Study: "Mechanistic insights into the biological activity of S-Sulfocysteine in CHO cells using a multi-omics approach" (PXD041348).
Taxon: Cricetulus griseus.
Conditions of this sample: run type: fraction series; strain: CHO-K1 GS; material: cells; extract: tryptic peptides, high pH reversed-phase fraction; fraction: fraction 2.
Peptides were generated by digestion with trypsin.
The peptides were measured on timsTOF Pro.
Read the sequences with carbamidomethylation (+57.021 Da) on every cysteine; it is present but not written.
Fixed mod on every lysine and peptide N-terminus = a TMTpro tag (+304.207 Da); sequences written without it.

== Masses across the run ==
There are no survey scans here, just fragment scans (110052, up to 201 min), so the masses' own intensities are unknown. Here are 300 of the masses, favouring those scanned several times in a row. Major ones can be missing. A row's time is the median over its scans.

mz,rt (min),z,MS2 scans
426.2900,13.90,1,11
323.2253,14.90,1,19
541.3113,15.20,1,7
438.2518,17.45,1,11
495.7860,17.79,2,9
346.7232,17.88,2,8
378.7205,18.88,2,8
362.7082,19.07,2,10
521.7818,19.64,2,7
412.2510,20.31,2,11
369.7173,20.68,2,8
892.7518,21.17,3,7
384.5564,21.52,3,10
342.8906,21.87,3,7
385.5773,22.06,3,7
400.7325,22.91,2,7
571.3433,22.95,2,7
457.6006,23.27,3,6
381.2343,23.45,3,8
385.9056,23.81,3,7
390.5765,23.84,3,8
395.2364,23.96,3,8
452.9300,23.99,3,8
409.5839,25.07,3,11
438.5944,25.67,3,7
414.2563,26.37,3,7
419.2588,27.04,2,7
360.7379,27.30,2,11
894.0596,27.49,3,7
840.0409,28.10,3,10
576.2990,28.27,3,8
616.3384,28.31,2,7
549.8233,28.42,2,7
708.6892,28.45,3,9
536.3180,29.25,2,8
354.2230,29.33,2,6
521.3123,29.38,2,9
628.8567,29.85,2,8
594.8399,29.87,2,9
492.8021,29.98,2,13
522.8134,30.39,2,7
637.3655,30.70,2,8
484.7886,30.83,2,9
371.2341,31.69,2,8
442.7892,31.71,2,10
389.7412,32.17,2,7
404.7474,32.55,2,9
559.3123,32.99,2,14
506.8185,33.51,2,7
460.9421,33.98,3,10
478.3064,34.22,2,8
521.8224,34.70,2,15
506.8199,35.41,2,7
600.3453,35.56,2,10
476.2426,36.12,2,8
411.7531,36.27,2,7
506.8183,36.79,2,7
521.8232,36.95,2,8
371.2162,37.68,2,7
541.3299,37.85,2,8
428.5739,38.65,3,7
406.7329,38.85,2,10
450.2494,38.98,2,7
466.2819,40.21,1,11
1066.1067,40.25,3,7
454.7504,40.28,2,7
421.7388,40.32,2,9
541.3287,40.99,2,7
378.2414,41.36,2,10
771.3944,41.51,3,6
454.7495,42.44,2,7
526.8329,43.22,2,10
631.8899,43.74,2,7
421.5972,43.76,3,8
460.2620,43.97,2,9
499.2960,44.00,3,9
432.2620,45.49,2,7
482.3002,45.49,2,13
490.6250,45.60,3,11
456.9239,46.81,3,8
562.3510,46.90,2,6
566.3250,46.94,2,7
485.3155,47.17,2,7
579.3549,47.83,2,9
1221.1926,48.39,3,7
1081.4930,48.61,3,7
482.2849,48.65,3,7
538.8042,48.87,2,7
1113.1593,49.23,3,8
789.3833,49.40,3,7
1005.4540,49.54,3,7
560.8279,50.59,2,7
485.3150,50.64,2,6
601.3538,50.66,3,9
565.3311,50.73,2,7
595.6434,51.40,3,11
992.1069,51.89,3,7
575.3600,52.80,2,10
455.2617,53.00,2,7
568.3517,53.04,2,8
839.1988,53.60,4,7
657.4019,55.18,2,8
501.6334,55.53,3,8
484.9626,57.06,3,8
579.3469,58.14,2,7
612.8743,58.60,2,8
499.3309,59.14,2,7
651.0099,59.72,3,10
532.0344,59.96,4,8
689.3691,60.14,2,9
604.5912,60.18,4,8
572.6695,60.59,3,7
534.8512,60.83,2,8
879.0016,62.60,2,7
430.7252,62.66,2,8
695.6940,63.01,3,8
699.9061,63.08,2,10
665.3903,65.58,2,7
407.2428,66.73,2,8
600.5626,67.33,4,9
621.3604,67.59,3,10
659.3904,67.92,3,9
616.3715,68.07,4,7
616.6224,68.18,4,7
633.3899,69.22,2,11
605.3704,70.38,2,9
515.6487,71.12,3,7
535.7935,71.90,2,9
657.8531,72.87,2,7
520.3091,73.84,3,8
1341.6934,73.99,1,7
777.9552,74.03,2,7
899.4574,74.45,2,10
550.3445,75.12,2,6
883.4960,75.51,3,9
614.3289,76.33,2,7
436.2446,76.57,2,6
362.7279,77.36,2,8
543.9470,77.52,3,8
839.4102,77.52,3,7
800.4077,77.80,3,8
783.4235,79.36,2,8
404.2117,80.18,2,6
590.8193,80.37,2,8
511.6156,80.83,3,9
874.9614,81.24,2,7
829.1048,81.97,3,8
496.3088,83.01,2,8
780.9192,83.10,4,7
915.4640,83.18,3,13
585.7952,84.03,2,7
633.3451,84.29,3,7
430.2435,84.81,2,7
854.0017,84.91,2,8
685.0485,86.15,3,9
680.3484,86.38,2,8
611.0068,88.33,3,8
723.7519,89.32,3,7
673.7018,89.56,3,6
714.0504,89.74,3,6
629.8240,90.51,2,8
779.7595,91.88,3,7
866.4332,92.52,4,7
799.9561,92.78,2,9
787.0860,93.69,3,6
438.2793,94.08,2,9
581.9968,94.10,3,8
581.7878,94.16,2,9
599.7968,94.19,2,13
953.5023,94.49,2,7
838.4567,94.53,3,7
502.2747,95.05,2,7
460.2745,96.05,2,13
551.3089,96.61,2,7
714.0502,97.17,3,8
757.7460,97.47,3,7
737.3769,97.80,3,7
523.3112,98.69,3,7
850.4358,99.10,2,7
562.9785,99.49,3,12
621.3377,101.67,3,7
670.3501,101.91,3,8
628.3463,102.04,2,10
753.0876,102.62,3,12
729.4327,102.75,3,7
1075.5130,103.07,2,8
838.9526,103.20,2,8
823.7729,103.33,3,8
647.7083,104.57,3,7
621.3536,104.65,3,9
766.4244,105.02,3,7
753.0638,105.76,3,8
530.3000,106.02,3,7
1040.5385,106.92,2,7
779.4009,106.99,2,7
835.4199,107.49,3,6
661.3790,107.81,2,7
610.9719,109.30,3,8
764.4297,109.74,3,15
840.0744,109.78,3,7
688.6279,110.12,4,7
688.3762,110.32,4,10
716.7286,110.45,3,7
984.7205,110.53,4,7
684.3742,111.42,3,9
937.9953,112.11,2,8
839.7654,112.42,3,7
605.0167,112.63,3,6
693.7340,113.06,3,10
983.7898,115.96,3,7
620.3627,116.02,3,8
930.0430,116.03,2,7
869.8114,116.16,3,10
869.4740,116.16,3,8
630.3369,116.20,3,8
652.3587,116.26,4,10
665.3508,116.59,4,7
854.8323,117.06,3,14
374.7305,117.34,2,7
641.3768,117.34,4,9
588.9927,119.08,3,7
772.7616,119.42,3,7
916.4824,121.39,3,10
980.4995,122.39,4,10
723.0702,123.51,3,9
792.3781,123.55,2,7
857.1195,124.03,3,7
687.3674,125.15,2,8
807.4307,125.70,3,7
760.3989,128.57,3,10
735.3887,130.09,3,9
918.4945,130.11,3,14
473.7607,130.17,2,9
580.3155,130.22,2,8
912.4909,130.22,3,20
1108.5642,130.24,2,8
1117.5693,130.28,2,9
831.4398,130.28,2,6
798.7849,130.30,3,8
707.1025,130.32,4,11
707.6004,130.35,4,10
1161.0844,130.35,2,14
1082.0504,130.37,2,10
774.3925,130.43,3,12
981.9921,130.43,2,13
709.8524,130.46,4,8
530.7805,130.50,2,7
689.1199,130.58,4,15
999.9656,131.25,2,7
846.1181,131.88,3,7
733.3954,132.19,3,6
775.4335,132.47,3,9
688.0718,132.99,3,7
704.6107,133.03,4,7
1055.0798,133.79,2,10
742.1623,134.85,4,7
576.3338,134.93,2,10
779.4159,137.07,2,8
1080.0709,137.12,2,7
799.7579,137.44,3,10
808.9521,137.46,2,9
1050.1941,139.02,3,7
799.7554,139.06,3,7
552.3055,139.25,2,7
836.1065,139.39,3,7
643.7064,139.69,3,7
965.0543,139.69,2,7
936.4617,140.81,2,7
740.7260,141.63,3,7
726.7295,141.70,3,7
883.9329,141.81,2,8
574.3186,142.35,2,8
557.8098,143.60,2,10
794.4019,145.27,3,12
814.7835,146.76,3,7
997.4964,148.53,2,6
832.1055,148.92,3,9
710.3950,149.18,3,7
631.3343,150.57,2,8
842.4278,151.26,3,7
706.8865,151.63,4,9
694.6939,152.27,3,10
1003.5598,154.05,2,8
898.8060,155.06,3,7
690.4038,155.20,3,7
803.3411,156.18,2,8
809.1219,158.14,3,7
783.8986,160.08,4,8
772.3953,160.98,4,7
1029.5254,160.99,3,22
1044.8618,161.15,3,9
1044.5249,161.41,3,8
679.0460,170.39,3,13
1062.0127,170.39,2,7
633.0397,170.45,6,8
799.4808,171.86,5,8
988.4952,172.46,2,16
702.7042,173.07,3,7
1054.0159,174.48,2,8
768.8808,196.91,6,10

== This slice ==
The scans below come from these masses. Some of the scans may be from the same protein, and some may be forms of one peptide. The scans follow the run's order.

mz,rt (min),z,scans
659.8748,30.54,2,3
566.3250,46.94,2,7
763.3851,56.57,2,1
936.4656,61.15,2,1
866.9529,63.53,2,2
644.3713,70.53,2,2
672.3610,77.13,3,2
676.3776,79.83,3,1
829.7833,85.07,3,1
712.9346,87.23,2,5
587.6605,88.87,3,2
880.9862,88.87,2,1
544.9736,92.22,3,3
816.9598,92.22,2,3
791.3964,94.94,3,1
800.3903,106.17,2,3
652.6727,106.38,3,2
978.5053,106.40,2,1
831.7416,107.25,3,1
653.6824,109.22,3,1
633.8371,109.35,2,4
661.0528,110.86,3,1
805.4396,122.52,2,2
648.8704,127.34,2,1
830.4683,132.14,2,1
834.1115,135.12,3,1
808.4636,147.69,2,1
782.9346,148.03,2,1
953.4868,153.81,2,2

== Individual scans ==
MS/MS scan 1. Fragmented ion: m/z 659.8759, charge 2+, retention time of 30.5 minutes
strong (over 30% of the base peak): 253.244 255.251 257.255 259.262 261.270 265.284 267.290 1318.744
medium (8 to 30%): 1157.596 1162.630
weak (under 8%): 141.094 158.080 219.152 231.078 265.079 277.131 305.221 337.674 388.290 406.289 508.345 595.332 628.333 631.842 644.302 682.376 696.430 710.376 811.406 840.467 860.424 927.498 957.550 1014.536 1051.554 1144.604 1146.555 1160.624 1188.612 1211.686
Best candidate: SSGSSTGK (0.90)
Peak identities:
- y2, 508.345
- y4, 696.430
- b5, 710.376
- b6, 811.406
- y6, 840.467
- y7, 927.498
- parent, 1318.744

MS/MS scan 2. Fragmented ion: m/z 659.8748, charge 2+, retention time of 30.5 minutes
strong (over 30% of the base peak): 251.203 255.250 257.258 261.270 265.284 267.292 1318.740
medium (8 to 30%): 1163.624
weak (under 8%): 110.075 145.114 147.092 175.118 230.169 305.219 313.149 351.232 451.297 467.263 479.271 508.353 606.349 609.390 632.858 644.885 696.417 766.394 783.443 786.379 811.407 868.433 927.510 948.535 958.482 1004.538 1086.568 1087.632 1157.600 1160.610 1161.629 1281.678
Same precursor as scan 1 and at about the same time. Shared peaks include that scan's b6, y4 and y7.
Best candidate: SSGSSTGK (0.90)
Peak identities:
- b2, 479.271
- y3, 609.390
- y4, 696.417
- y5, 783.443
- b6, 811.407
- b7, 868.433
- y7, 927.510
- parent, 1318.740

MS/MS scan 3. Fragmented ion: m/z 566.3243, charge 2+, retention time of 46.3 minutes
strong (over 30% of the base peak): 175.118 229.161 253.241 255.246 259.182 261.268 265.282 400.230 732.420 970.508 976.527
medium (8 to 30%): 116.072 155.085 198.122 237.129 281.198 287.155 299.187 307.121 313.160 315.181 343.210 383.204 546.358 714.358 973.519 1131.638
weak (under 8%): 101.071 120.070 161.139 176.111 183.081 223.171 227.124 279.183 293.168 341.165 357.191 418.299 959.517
Best candidate: LQADPQR (0.90)
Peak identities:
- immonium Q, 101.071
- y1, 175.118
- y3-NH3, 383.204
- y3, 400.230
- b1, 418.299
- b2, 546.358
- y6, 714.358
- b4, 732.420
- parent, 1131.638

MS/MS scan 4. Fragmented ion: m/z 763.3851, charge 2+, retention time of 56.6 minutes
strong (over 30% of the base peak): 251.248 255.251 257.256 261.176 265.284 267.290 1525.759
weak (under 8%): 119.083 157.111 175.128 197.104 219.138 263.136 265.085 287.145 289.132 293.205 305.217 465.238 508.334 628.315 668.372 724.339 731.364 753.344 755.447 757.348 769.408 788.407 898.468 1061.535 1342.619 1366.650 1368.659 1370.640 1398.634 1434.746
Best candidate: CYETCGK (0.90)
Peak identities:
- b1, 465.238
- y2, 508.334
- b2, 628.315
- y3, 668.372
- b3, 757.348
- y4, 769.408
- y5, 898.468
- y6, 1061.535
- parent, 1525.759

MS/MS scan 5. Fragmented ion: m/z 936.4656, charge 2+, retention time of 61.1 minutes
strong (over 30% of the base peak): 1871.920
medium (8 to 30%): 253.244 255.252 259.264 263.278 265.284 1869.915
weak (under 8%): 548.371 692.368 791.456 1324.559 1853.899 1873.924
Best candidate: CNINCDQDPK (0.90)
Peak identities:
- y2, 548.371
- b3, 692.368
- y4, 791.456
- b8, 1324.559
- parent, 1871.920

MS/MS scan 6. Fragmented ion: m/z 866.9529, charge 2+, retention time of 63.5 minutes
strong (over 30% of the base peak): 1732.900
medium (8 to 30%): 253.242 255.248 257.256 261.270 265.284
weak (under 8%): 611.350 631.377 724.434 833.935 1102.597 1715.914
Best candidate: GTQDSTDICK (0.60)
Peak identities:
- y2, 611.350
- y3, 724.434
- parent, 1732.900

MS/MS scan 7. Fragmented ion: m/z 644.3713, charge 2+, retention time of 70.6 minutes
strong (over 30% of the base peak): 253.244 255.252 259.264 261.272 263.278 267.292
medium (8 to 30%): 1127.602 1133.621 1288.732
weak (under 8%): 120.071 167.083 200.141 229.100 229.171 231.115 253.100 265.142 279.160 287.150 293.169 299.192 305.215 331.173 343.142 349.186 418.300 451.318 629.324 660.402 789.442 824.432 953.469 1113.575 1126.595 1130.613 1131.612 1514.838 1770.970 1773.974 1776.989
Best candidate: NLQEIGGPR (0.90)
Peak identities:
- cleaved tag, 305.215
- b3, 660.402
- b4, 789.442

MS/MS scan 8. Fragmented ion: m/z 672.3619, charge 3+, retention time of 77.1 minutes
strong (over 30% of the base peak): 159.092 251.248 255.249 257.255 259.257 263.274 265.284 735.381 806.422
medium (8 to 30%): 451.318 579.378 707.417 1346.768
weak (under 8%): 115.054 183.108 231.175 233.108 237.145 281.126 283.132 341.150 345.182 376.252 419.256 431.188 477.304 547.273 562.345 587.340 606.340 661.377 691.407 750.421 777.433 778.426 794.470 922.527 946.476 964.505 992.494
Best candidate: ATEEAWTQSQQK (0.99)
Peak identities:
- immonium W, 159.092
- b1, 376.252
- y1, 451.318
- b2, 477.304
- y2-NH3, 562.345
- y2, 579.378
- b3, 606.340
- b4, 735.381
- y4-NH3, 777.433
- a5, 778.426
- y4, 794.470
- b5, 806.422
- y5, 922.527
- a6, 964.505
- b6, 992.494

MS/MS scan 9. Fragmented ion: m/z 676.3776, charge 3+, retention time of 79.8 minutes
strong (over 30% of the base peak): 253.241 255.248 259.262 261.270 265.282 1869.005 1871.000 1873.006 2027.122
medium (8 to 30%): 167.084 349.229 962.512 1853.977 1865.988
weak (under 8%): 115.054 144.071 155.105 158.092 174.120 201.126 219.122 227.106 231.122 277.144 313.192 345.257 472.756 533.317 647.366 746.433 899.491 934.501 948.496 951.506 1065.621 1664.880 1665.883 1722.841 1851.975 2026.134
Best candidate: GPSTVTDLEESKR (0.90)
Peak identities:
- y1-NH3, 158.092
- y6^2, 533.317
- b4, 647.366
- b5, 746.433
- b7, 962.512
- y6, 1065.621
- y12, 1665.883
- parent, 2027.122

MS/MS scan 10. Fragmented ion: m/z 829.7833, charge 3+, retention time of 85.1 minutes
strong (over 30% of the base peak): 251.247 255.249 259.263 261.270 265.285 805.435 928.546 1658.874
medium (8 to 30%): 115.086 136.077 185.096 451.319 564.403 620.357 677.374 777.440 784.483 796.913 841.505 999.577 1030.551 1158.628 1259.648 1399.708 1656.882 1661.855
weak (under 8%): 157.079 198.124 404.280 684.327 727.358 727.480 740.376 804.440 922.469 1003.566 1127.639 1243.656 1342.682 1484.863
Best candidate: VTN(+0.98)GQPQQTTGAASGGYIK (0.98)
Peak identities:
- immonium Y, 136.077
- b1, 404.280
- y1, 451.319
- y2, 564.403
- b3, 620.357
- b4, 677.374
- y3, 727.480
- a5, 777.440
- y4, 784.483
- b5, 805.435
- y5, 841.505
- y6, 928.546
- y7, 999.577
- b7, 1030.551
- y9, 1127.639
- b8, 1158.628
- b9, 1259.648
- b10-H2O, 1342.682
- b11-H2O, 1399.708

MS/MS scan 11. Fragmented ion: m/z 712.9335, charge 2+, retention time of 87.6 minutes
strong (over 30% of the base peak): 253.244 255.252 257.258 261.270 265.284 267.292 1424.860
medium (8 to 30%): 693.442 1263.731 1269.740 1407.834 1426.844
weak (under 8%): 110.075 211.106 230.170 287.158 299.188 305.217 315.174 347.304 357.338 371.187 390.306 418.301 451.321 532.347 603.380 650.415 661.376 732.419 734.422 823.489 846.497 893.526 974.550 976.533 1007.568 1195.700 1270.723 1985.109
Best candidate: INAEIEK (0.90)
Peak identities:
- cleaved tag, 305.217
- a1, 390.306
- b1, 418.301
- y1, 451.321
- b2, 532.347
- b3, 603.380
- y3, 693.442
- b4, 732.419
- y5, 893.526
- b6, 974.550
- y6, 1007.568
- parent, 1424.860

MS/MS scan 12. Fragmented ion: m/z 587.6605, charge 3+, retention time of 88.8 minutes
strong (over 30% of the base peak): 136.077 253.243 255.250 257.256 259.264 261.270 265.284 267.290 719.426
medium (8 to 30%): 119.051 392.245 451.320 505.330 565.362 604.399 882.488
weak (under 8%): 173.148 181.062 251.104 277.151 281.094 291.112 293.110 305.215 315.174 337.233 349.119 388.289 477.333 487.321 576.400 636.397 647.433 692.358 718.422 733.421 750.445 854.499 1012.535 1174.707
Best candidate: SLVDYENANK (0.99)
Peak identities:
- immonium Y, 136.077
- cleaved tag, 305.215
- b1, 392.245
- y1, 451.320
- a2, 477.333
- b2-H2O, 487.321
- b2, 505.330
- y2, 565.362
- a3, 576.400
- b3, 604.399
- y3, 636.397
- b4, 719.426
- y4-NH3, 733.421
- y4, 750.445
- a5, 854.499
- b5, 882.488

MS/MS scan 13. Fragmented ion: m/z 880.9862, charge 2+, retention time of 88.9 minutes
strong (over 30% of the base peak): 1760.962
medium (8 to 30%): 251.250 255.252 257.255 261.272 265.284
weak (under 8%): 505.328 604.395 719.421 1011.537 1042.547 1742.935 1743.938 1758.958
Same neutral mass as scan 12, at another charge and at about the same time. Shared peaks include scan 12's b2, b3 and b4.
Best candidate: SLVDYENANK (0.90)
Peak identities:
- b2, 505.328
- b3, 604.395
- b4, 719.421
- b6, 1011.537
- y6, 1042.547
- parent, 1760.962

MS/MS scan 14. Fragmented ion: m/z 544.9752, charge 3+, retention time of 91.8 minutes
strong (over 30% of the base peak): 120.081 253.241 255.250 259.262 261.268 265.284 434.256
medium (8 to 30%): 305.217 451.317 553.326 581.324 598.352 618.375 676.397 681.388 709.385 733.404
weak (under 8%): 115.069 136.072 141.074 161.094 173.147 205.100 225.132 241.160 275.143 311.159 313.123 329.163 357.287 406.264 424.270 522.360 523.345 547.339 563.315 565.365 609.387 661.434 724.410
Best candidate: EFQLSDSAK (0.99)
Peak identities:
- immonium F, 120.081
- a1, 406.264
- b1, 434.256
- y1, 451.317
- y2, 522.360
- a2, 553.326
- b2-H2O, 563.315
- b2, 581.324
- y3, 609.387
- a3, 681.388
- b3, 709.385
- y4, 724.410

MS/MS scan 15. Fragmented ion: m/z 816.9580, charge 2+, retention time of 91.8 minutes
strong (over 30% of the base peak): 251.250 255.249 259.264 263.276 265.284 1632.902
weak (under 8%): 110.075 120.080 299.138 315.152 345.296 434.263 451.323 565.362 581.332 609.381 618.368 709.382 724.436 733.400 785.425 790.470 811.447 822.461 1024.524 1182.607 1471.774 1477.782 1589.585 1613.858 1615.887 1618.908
Same neutral mass as scan 14, at another charge and at about the same time. The peaks in common include scan 14's b1, b2, b3, y1 and y3.
Best candidate: EFQLSDSAK (0.90)
Peak identities:
- immonium F, 120.080
- b1, 434.263
- y1, 451.323
- b2, 581.332
- y3, 609.381
- b3, 709.382
- y5, 811.447
- b4, 822.461
- b6, 1024.524
- b8, 1182.607
- parent, 1632.902

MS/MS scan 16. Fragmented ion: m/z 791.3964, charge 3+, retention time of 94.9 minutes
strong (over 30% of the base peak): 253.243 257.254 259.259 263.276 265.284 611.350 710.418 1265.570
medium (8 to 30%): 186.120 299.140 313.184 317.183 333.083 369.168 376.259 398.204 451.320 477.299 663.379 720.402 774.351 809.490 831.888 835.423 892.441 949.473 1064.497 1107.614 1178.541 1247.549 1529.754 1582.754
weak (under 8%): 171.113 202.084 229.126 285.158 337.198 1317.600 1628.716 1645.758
Best candidate: ATWGDGGDNSPSNVVCK (0.99)
Peak identities:
- int(PSNV), 398.204
- y1, 451.320
- b2, 477.299
- y2, 611.350
- b3, 663.379
- y3, 710.418
- b4, 720.402
- y4, 809.490
- b5, 835.423
- b6, 892.441
- b7, 949.473
- b8, 1064.497
- y7, 1107.614
- b9, 1178.541
- b10-H2O, 1247.549
- b10, 1265.570

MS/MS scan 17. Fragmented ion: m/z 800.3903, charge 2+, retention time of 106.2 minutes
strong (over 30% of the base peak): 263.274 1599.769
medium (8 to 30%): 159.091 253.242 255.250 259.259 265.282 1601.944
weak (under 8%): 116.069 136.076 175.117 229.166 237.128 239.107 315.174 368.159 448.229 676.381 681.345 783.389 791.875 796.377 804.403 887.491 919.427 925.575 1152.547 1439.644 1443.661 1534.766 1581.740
Best candidate: NFDDIQDSWR (0.90)
Peak identities:
- immonium W, 159.091
- y1, 175.117
- y3, 448.229
- b3, 681.345
- parent-NH3^2, 791.875
- b4, 796.377
- y6, 804.403
- y7, 919.427
- b7, 1152.547
- parent, 1599.769

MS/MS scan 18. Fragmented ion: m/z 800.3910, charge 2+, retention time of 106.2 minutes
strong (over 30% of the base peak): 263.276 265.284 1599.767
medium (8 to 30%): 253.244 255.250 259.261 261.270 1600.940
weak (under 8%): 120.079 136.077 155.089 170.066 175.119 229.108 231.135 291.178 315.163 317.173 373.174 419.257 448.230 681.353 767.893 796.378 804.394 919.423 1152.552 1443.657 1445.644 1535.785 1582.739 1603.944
The same precursor as scan 17 and at about the same time. The peaks in common include that scan's b3, b4, b7, y1, y3, y6 and y7.
Best candidate: NFDDIQDSWR (0.90)
Peak identities:
- immonium F, 120.079
- y1, 175.119
- b1, 419.257
- y3, 448.230
- b3, 681.353
- b4, 796.378
- y6, 804.394
- y7, 919.423
- b7, 1152.552
- parent, 1599.767

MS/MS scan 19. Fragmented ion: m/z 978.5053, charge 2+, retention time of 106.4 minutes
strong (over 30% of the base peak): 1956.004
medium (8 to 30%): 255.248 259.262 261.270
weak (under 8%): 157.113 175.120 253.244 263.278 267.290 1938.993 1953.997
Best candidate: SLAMLGSSEDNTALSR (0.60)
Peak identities:
- y1, 175.120
- parent, 1956.004

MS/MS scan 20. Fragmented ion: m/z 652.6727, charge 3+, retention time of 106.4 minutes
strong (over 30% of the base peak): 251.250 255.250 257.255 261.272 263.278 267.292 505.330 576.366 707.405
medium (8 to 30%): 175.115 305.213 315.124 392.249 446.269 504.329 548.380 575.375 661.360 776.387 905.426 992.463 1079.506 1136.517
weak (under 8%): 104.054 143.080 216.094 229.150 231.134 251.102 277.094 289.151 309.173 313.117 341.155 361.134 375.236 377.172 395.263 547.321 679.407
Best candidate: SLAMLGSSEDNTALSR (0.99)
Peak identities:
- immonium M, 104.054
- cleaved tag, 305.213
- int(GSSE), 361.134
- y3, 375.236
- b1, 392.249
- y4, 446.269
- b2, 505.330
- y5, 547.321
- a3, 548.380
- b3, 576.366
- y6, 661.360
- b4, 707.405
- y7, 776.387
- y8, 905.426
- y9, 992.463
- y10, 1079.506
- y11, 1136.517

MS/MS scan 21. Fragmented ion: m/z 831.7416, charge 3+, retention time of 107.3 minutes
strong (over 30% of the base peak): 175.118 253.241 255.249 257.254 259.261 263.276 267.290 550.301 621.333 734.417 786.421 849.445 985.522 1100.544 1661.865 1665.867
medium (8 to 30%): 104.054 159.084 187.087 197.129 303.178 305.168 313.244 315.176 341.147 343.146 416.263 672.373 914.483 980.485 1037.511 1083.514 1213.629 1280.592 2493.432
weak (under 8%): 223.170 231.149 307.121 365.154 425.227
Best candidate: NMALDMGNEIDAQNQQIQR (0.99)
Peak identities:
- immonium M, 104.054
- y1, 175.118
- y2, 303.178
- y3, 416.263
- b2, 550.301
- b3, 621.333
- y5, 672.373
- b4, 734.417
- y6, 786.421
- b5, 849.445
- y7, 914.483
- b6, 980.485
- y8, 985.522
- b7, 1037.511
- y9-NH3, 1083.514
- y9, 1100.544
- y10, 1213.629
- b9, 1280.592

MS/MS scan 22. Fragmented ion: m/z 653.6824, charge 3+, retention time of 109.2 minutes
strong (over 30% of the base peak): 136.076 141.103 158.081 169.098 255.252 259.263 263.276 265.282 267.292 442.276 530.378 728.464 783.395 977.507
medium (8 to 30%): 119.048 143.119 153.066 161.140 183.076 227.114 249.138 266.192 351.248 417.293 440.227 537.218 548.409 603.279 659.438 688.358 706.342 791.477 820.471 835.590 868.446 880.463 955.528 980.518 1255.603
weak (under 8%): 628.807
Best candidate: LLQCYPPPEDPAVR (0.90)
Peak identities:
- immonium Y, 136.076
- y4, 442.276
- b3, 659.438
- y7, 783.395
- y8, 880.463
- y9, 977.507

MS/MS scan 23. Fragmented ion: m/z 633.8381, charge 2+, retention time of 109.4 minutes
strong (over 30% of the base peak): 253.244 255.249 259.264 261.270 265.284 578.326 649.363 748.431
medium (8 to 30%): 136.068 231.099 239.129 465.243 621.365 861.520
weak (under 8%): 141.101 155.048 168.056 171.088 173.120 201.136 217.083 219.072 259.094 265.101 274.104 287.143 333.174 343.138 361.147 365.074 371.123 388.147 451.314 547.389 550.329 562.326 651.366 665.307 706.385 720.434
Best candidate: CLAVLNGDT (0.95)
Peak identities:
- y2-H2O, 217.083
- y3-H2O, 274.104
- y4-H2O, 388.147
- b1, 465.243
- a2, 550.329
- b2, 578.326
- a3, 621.365
- b3, 649.363
- a4, 720.434
- b4, 748.431
- b5, 861.520

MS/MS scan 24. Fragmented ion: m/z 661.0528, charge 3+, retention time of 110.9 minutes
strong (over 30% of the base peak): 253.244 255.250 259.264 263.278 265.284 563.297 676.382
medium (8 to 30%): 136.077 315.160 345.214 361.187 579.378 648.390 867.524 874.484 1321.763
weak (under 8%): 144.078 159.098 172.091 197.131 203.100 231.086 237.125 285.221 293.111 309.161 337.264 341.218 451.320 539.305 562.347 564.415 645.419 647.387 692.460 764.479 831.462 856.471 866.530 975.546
Best candidate: EELPTQISSLQK (0.99)
Peak identities:
- y1, 451.320
- y2-NH3, 562.347
- b2, 563.297
- y2, 579.378
- a3, 648.390
- b3, 676.382
- y3, 692.460
- b5-H2O, 856.471
- y5, 866.530
- b5, 874.484

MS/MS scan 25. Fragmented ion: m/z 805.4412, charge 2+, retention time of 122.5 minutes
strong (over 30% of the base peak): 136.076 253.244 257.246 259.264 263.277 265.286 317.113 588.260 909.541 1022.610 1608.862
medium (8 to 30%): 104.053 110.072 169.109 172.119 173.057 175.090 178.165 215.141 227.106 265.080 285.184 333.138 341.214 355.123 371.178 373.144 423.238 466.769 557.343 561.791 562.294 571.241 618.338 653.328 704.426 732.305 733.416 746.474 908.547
Best candidate: IATVGYLPTQQD (0.55)
Peak identities:
- immonium Y, 136.076
- y5-NH3, 571.241
- y5, 588.260
- b5, 746.474
- b6, 909.541
- b7, 1022.610

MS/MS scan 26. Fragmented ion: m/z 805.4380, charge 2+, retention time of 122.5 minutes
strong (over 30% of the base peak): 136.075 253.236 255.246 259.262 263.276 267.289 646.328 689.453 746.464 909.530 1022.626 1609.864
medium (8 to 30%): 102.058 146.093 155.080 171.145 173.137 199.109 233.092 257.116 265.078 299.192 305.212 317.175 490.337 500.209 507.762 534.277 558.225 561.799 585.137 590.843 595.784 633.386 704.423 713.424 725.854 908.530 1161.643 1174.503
Best candidate: IATVGYLPTQQD (0.40)
Peak identities:
- immonium Y, 136.075
- cleaved tag, 305.212
- b4, 689.453
- b5, 746.464
- b6, 909.530
- b7, 1022.626

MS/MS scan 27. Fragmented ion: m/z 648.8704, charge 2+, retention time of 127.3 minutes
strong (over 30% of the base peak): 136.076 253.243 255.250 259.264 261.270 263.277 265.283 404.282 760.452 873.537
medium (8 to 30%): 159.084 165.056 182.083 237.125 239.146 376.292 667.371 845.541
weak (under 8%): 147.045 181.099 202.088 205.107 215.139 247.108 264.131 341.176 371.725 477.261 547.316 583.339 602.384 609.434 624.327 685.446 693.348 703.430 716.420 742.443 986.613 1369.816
Best candidate: VPTTGIIEY (0.99)
Peak identities:
- immonium Y, 136.076
- y1, 182.083
- a1, 376.292
- b1, 404.282
- b3, 602.384
- b4, 703.430
- b5-H2O, 742.443
- b5, 760.452
- a6, 845.541
- b6, 873.537
- b7, 986.613

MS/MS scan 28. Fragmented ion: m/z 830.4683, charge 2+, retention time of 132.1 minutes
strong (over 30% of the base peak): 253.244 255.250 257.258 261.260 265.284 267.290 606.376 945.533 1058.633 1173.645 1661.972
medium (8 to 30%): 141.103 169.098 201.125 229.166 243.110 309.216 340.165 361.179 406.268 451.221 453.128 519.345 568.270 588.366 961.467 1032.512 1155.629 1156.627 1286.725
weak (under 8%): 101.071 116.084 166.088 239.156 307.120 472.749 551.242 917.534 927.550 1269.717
Best candidate: TISPQNIDILQN (0.99)
Peak identities:
- immonium Q, 101.071
- y2-H2O, 243.110
- b1, 406.268
- b2, 519.345
- int(PQNID), 568.270
- b3-H2O, 588.366
- b3, 606.376
- a6, 917.534
- b6, 945.533
- b7, 1058.633
- b8-H2O, 1155.629
- b8-NH3, 1156.627
- b8, 1173.645
- b9-NH3, 1269.717
- b9, 1286.725

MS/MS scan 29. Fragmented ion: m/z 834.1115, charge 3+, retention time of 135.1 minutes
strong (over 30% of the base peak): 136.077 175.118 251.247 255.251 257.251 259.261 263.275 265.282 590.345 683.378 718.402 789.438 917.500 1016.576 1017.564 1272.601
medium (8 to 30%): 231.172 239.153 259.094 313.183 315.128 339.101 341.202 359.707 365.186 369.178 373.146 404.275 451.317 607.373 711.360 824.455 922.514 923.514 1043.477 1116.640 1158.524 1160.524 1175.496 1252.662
Best candidate: unassigned

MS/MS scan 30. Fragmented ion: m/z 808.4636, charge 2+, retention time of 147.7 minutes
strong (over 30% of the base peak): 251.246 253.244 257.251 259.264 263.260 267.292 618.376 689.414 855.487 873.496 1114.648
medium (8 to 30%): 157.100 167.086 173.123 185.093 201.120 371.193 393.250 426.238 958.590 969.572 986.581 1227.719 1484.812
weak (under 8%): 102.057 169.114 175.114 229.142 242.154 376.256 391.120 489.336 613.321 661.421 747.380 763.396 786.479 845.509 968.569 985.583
Best candidate: ALEAPSIQIQEL (0.99)
Peak identities:
- int(PS), 185.093
- y3-H2O, 371.193
- b1, 376.256
- b2, 489.336
- y5-NH3, 613.321
- b3, 618.376
- a4, 661.421
- b4, 689.414
- b5, 786.479
- a6, 845.509
- b6-H2O, 855.487
- b6, 873.496
- a7, 958.590
- b7-H2O, 968.569
- b7, 986.581
- b8, 1114.648
- b9, 1227.719
- b11, 1484.812

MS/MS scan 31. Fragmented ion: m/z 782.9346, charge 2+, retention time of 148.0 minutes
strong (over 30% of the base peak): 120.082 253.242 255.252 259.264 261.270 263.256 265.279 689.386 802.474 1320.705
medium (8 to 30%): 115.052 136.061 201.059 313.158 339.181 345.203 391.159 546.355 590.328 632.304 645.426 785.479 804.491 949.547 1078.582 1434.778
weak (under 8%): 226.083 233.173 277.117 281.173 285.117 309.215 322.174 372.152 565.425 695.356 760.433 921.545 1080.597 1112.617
Best candidate: NNGVLFENQLL (0.98)
Peak identities:
- immonium F, 120.082
- int(ENQ), 372.152
- int(FEN), 391.159
- b3, 590.328
- b4, 689.386
- b5, 802.474
- a6, 921.545
- b6, 949.547
- b7, 1078.582
- b9, 1320.705

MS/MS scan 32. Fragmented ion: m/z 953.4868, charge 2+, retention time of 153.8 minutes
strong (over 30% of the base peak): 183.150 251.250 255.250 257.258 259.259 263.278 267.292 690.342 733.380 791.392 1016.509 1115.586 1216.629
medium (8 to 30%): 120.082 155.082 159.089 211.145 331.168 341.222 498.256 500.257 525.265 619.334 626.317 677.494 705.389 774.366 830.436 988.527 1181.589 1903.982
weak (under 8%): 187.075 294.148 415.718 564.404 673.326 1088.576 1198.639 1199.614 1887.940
Best candidate: AENNPWVTPIADQF (0.99)
Peak identities:
- immonium F, 120.082
- immonium W, 159.089
- int(PI-CO), 183.150
- int(PI), 211.145
- y2, 294.148
- int(PIADQ), 525.265
- b3, 619.334
- y6-NH3, 673.326
- y6, 690.342
- a4, 705.389
- b4, 733.380
- y7-NH3, 774.366
- y7, 791.392
- b5, 830.436
- b6, 1016.509
- b7, 1115.586
- b8-H2O, 1198.639
- b8-NH3, 1199.614
- b8, 1216.629

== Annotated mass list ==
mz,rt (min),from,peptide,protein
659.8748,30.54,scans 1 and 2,SSGSSTGK,Prefoldin subunit 2 (A0A061I4J0)
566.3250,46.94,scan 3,LQADPQR,Gla
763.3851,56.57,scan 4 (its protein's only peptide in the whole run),CYETCGK,Pla2g12a (rests on one peptide)
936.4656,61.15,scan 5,CNINCDQDPK,Naga
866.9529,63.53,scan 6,GTQDSTDICK (uncertain),"Snx6, if the peptide is right"
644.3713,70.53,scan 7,NLQEIGGPR,Gla
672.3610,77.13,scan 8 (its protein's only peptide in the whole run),ATEEAWTQSQQK,Dnajc1 (rests on one peptide)
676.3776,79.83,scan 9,GPSTVTDLEESKR,Ap2a2
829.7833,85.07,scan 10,VTN(+0.98)GQPQQTTGAASGGYIK,Synaptosomal-associated protein (A0A8C2N1W2)
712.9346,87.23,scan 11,INAEIEK,GNA11
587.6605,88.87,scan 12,SLVDYENANK,Snx6
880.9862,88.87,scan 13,SLVDYENANK,Snx6
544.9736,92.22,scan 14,EFQLSDSAK,GNA11
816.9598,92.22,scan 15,EFQLSDSAK,GNA11
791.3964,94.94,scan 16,ATWGDGGDNSPSNVVCK,Synaptosomal-associated protein (A0A8C2N1W2)
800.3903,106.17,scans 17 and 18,NFDDIQDSWR,Naga
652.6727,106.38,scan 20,SLAMLGSSEDNTALSR,Snx1
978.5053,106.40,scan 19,SLAMLGSSEDNTALSR (uncertain),"Snx1, if the peptide is right"
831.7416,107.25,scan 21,NMALDMGNEIDAQNQQIQR,Synaptosomal-associated protein (A0A8C2N1W2)
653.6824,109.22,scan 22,LLQCYPPPEDPAVR,Ap2a2
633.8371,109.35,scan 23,CLAVLNGDT,Snx6
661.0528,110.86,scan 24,EELPTQISSLQK,Rsu1
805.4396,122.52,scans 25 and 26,IATVGYLPTQQD (uncertain),"GNA11, if the peptide is right"
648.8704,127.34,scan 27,VPTTGIIEY,GNA11
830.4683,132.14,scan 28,TISPQNIDILQN,Naga
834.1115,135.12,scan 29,not assigned,-
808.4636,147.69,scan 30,ALEAPSIQIQEL,SCY1-like protein 2 isoform X2 (A0A9J7J7E3)
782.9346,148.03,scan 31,NNGVLFENQLL,Ap2a2
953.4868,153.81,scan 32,AENNPWVTPIADQF,Rsu1

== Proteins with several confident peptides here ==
- Scans 3 and 7: 2 peptides of Alpha-galactosidase (Gla, A0A8C2QMJ7). These scans cover residues 108-114 and 357-365 of its 422 residues.
- Scans 5, 17, 18 and 28: 3 peptides of Alpha-galactosidase (Naga, G3I0F7). These scans cover residues 38-47, 214-223 and 288-299 of its 415 residues.
- Scans 9, 22 and 31: 3 peptides of AP-2 complex subunit alpha (Ap2a2, A0A9J7JKZ4). These scans cover residues 264-277, 621-633 and 713-723 of its 939 residues.
- Scans 10, 16 and 21: 3 peptides of Synaptosomal-associated protein (A0A8C2N1W2). These scans cover residues 112-128, 133-151 and 178-196 of its 221 residues.
- Scans 11, 14, 15 and 27: 3 peptides of Guanine nucleotide-binding protein subunit alpha (GNA11, Q3HR09). These scans cover residues 21-27, 150-158 and 184-192 of its 359 residues. Scans 25 and 26 may belong here too.
- Scans 12, 13 and 23: 2 peptides of Sorting nexin (Snx6, A0A9J7G769). These scans cover residues 317-326 and 399-407 of its 407 residues. Scan 6 may belong here too.
- Scans 24 and 32: 2 peptides of Ras suppressor protein 1 (Rsu1, G3HN65). These scans cover residues 76-87 and 213-226 of its 277 residues.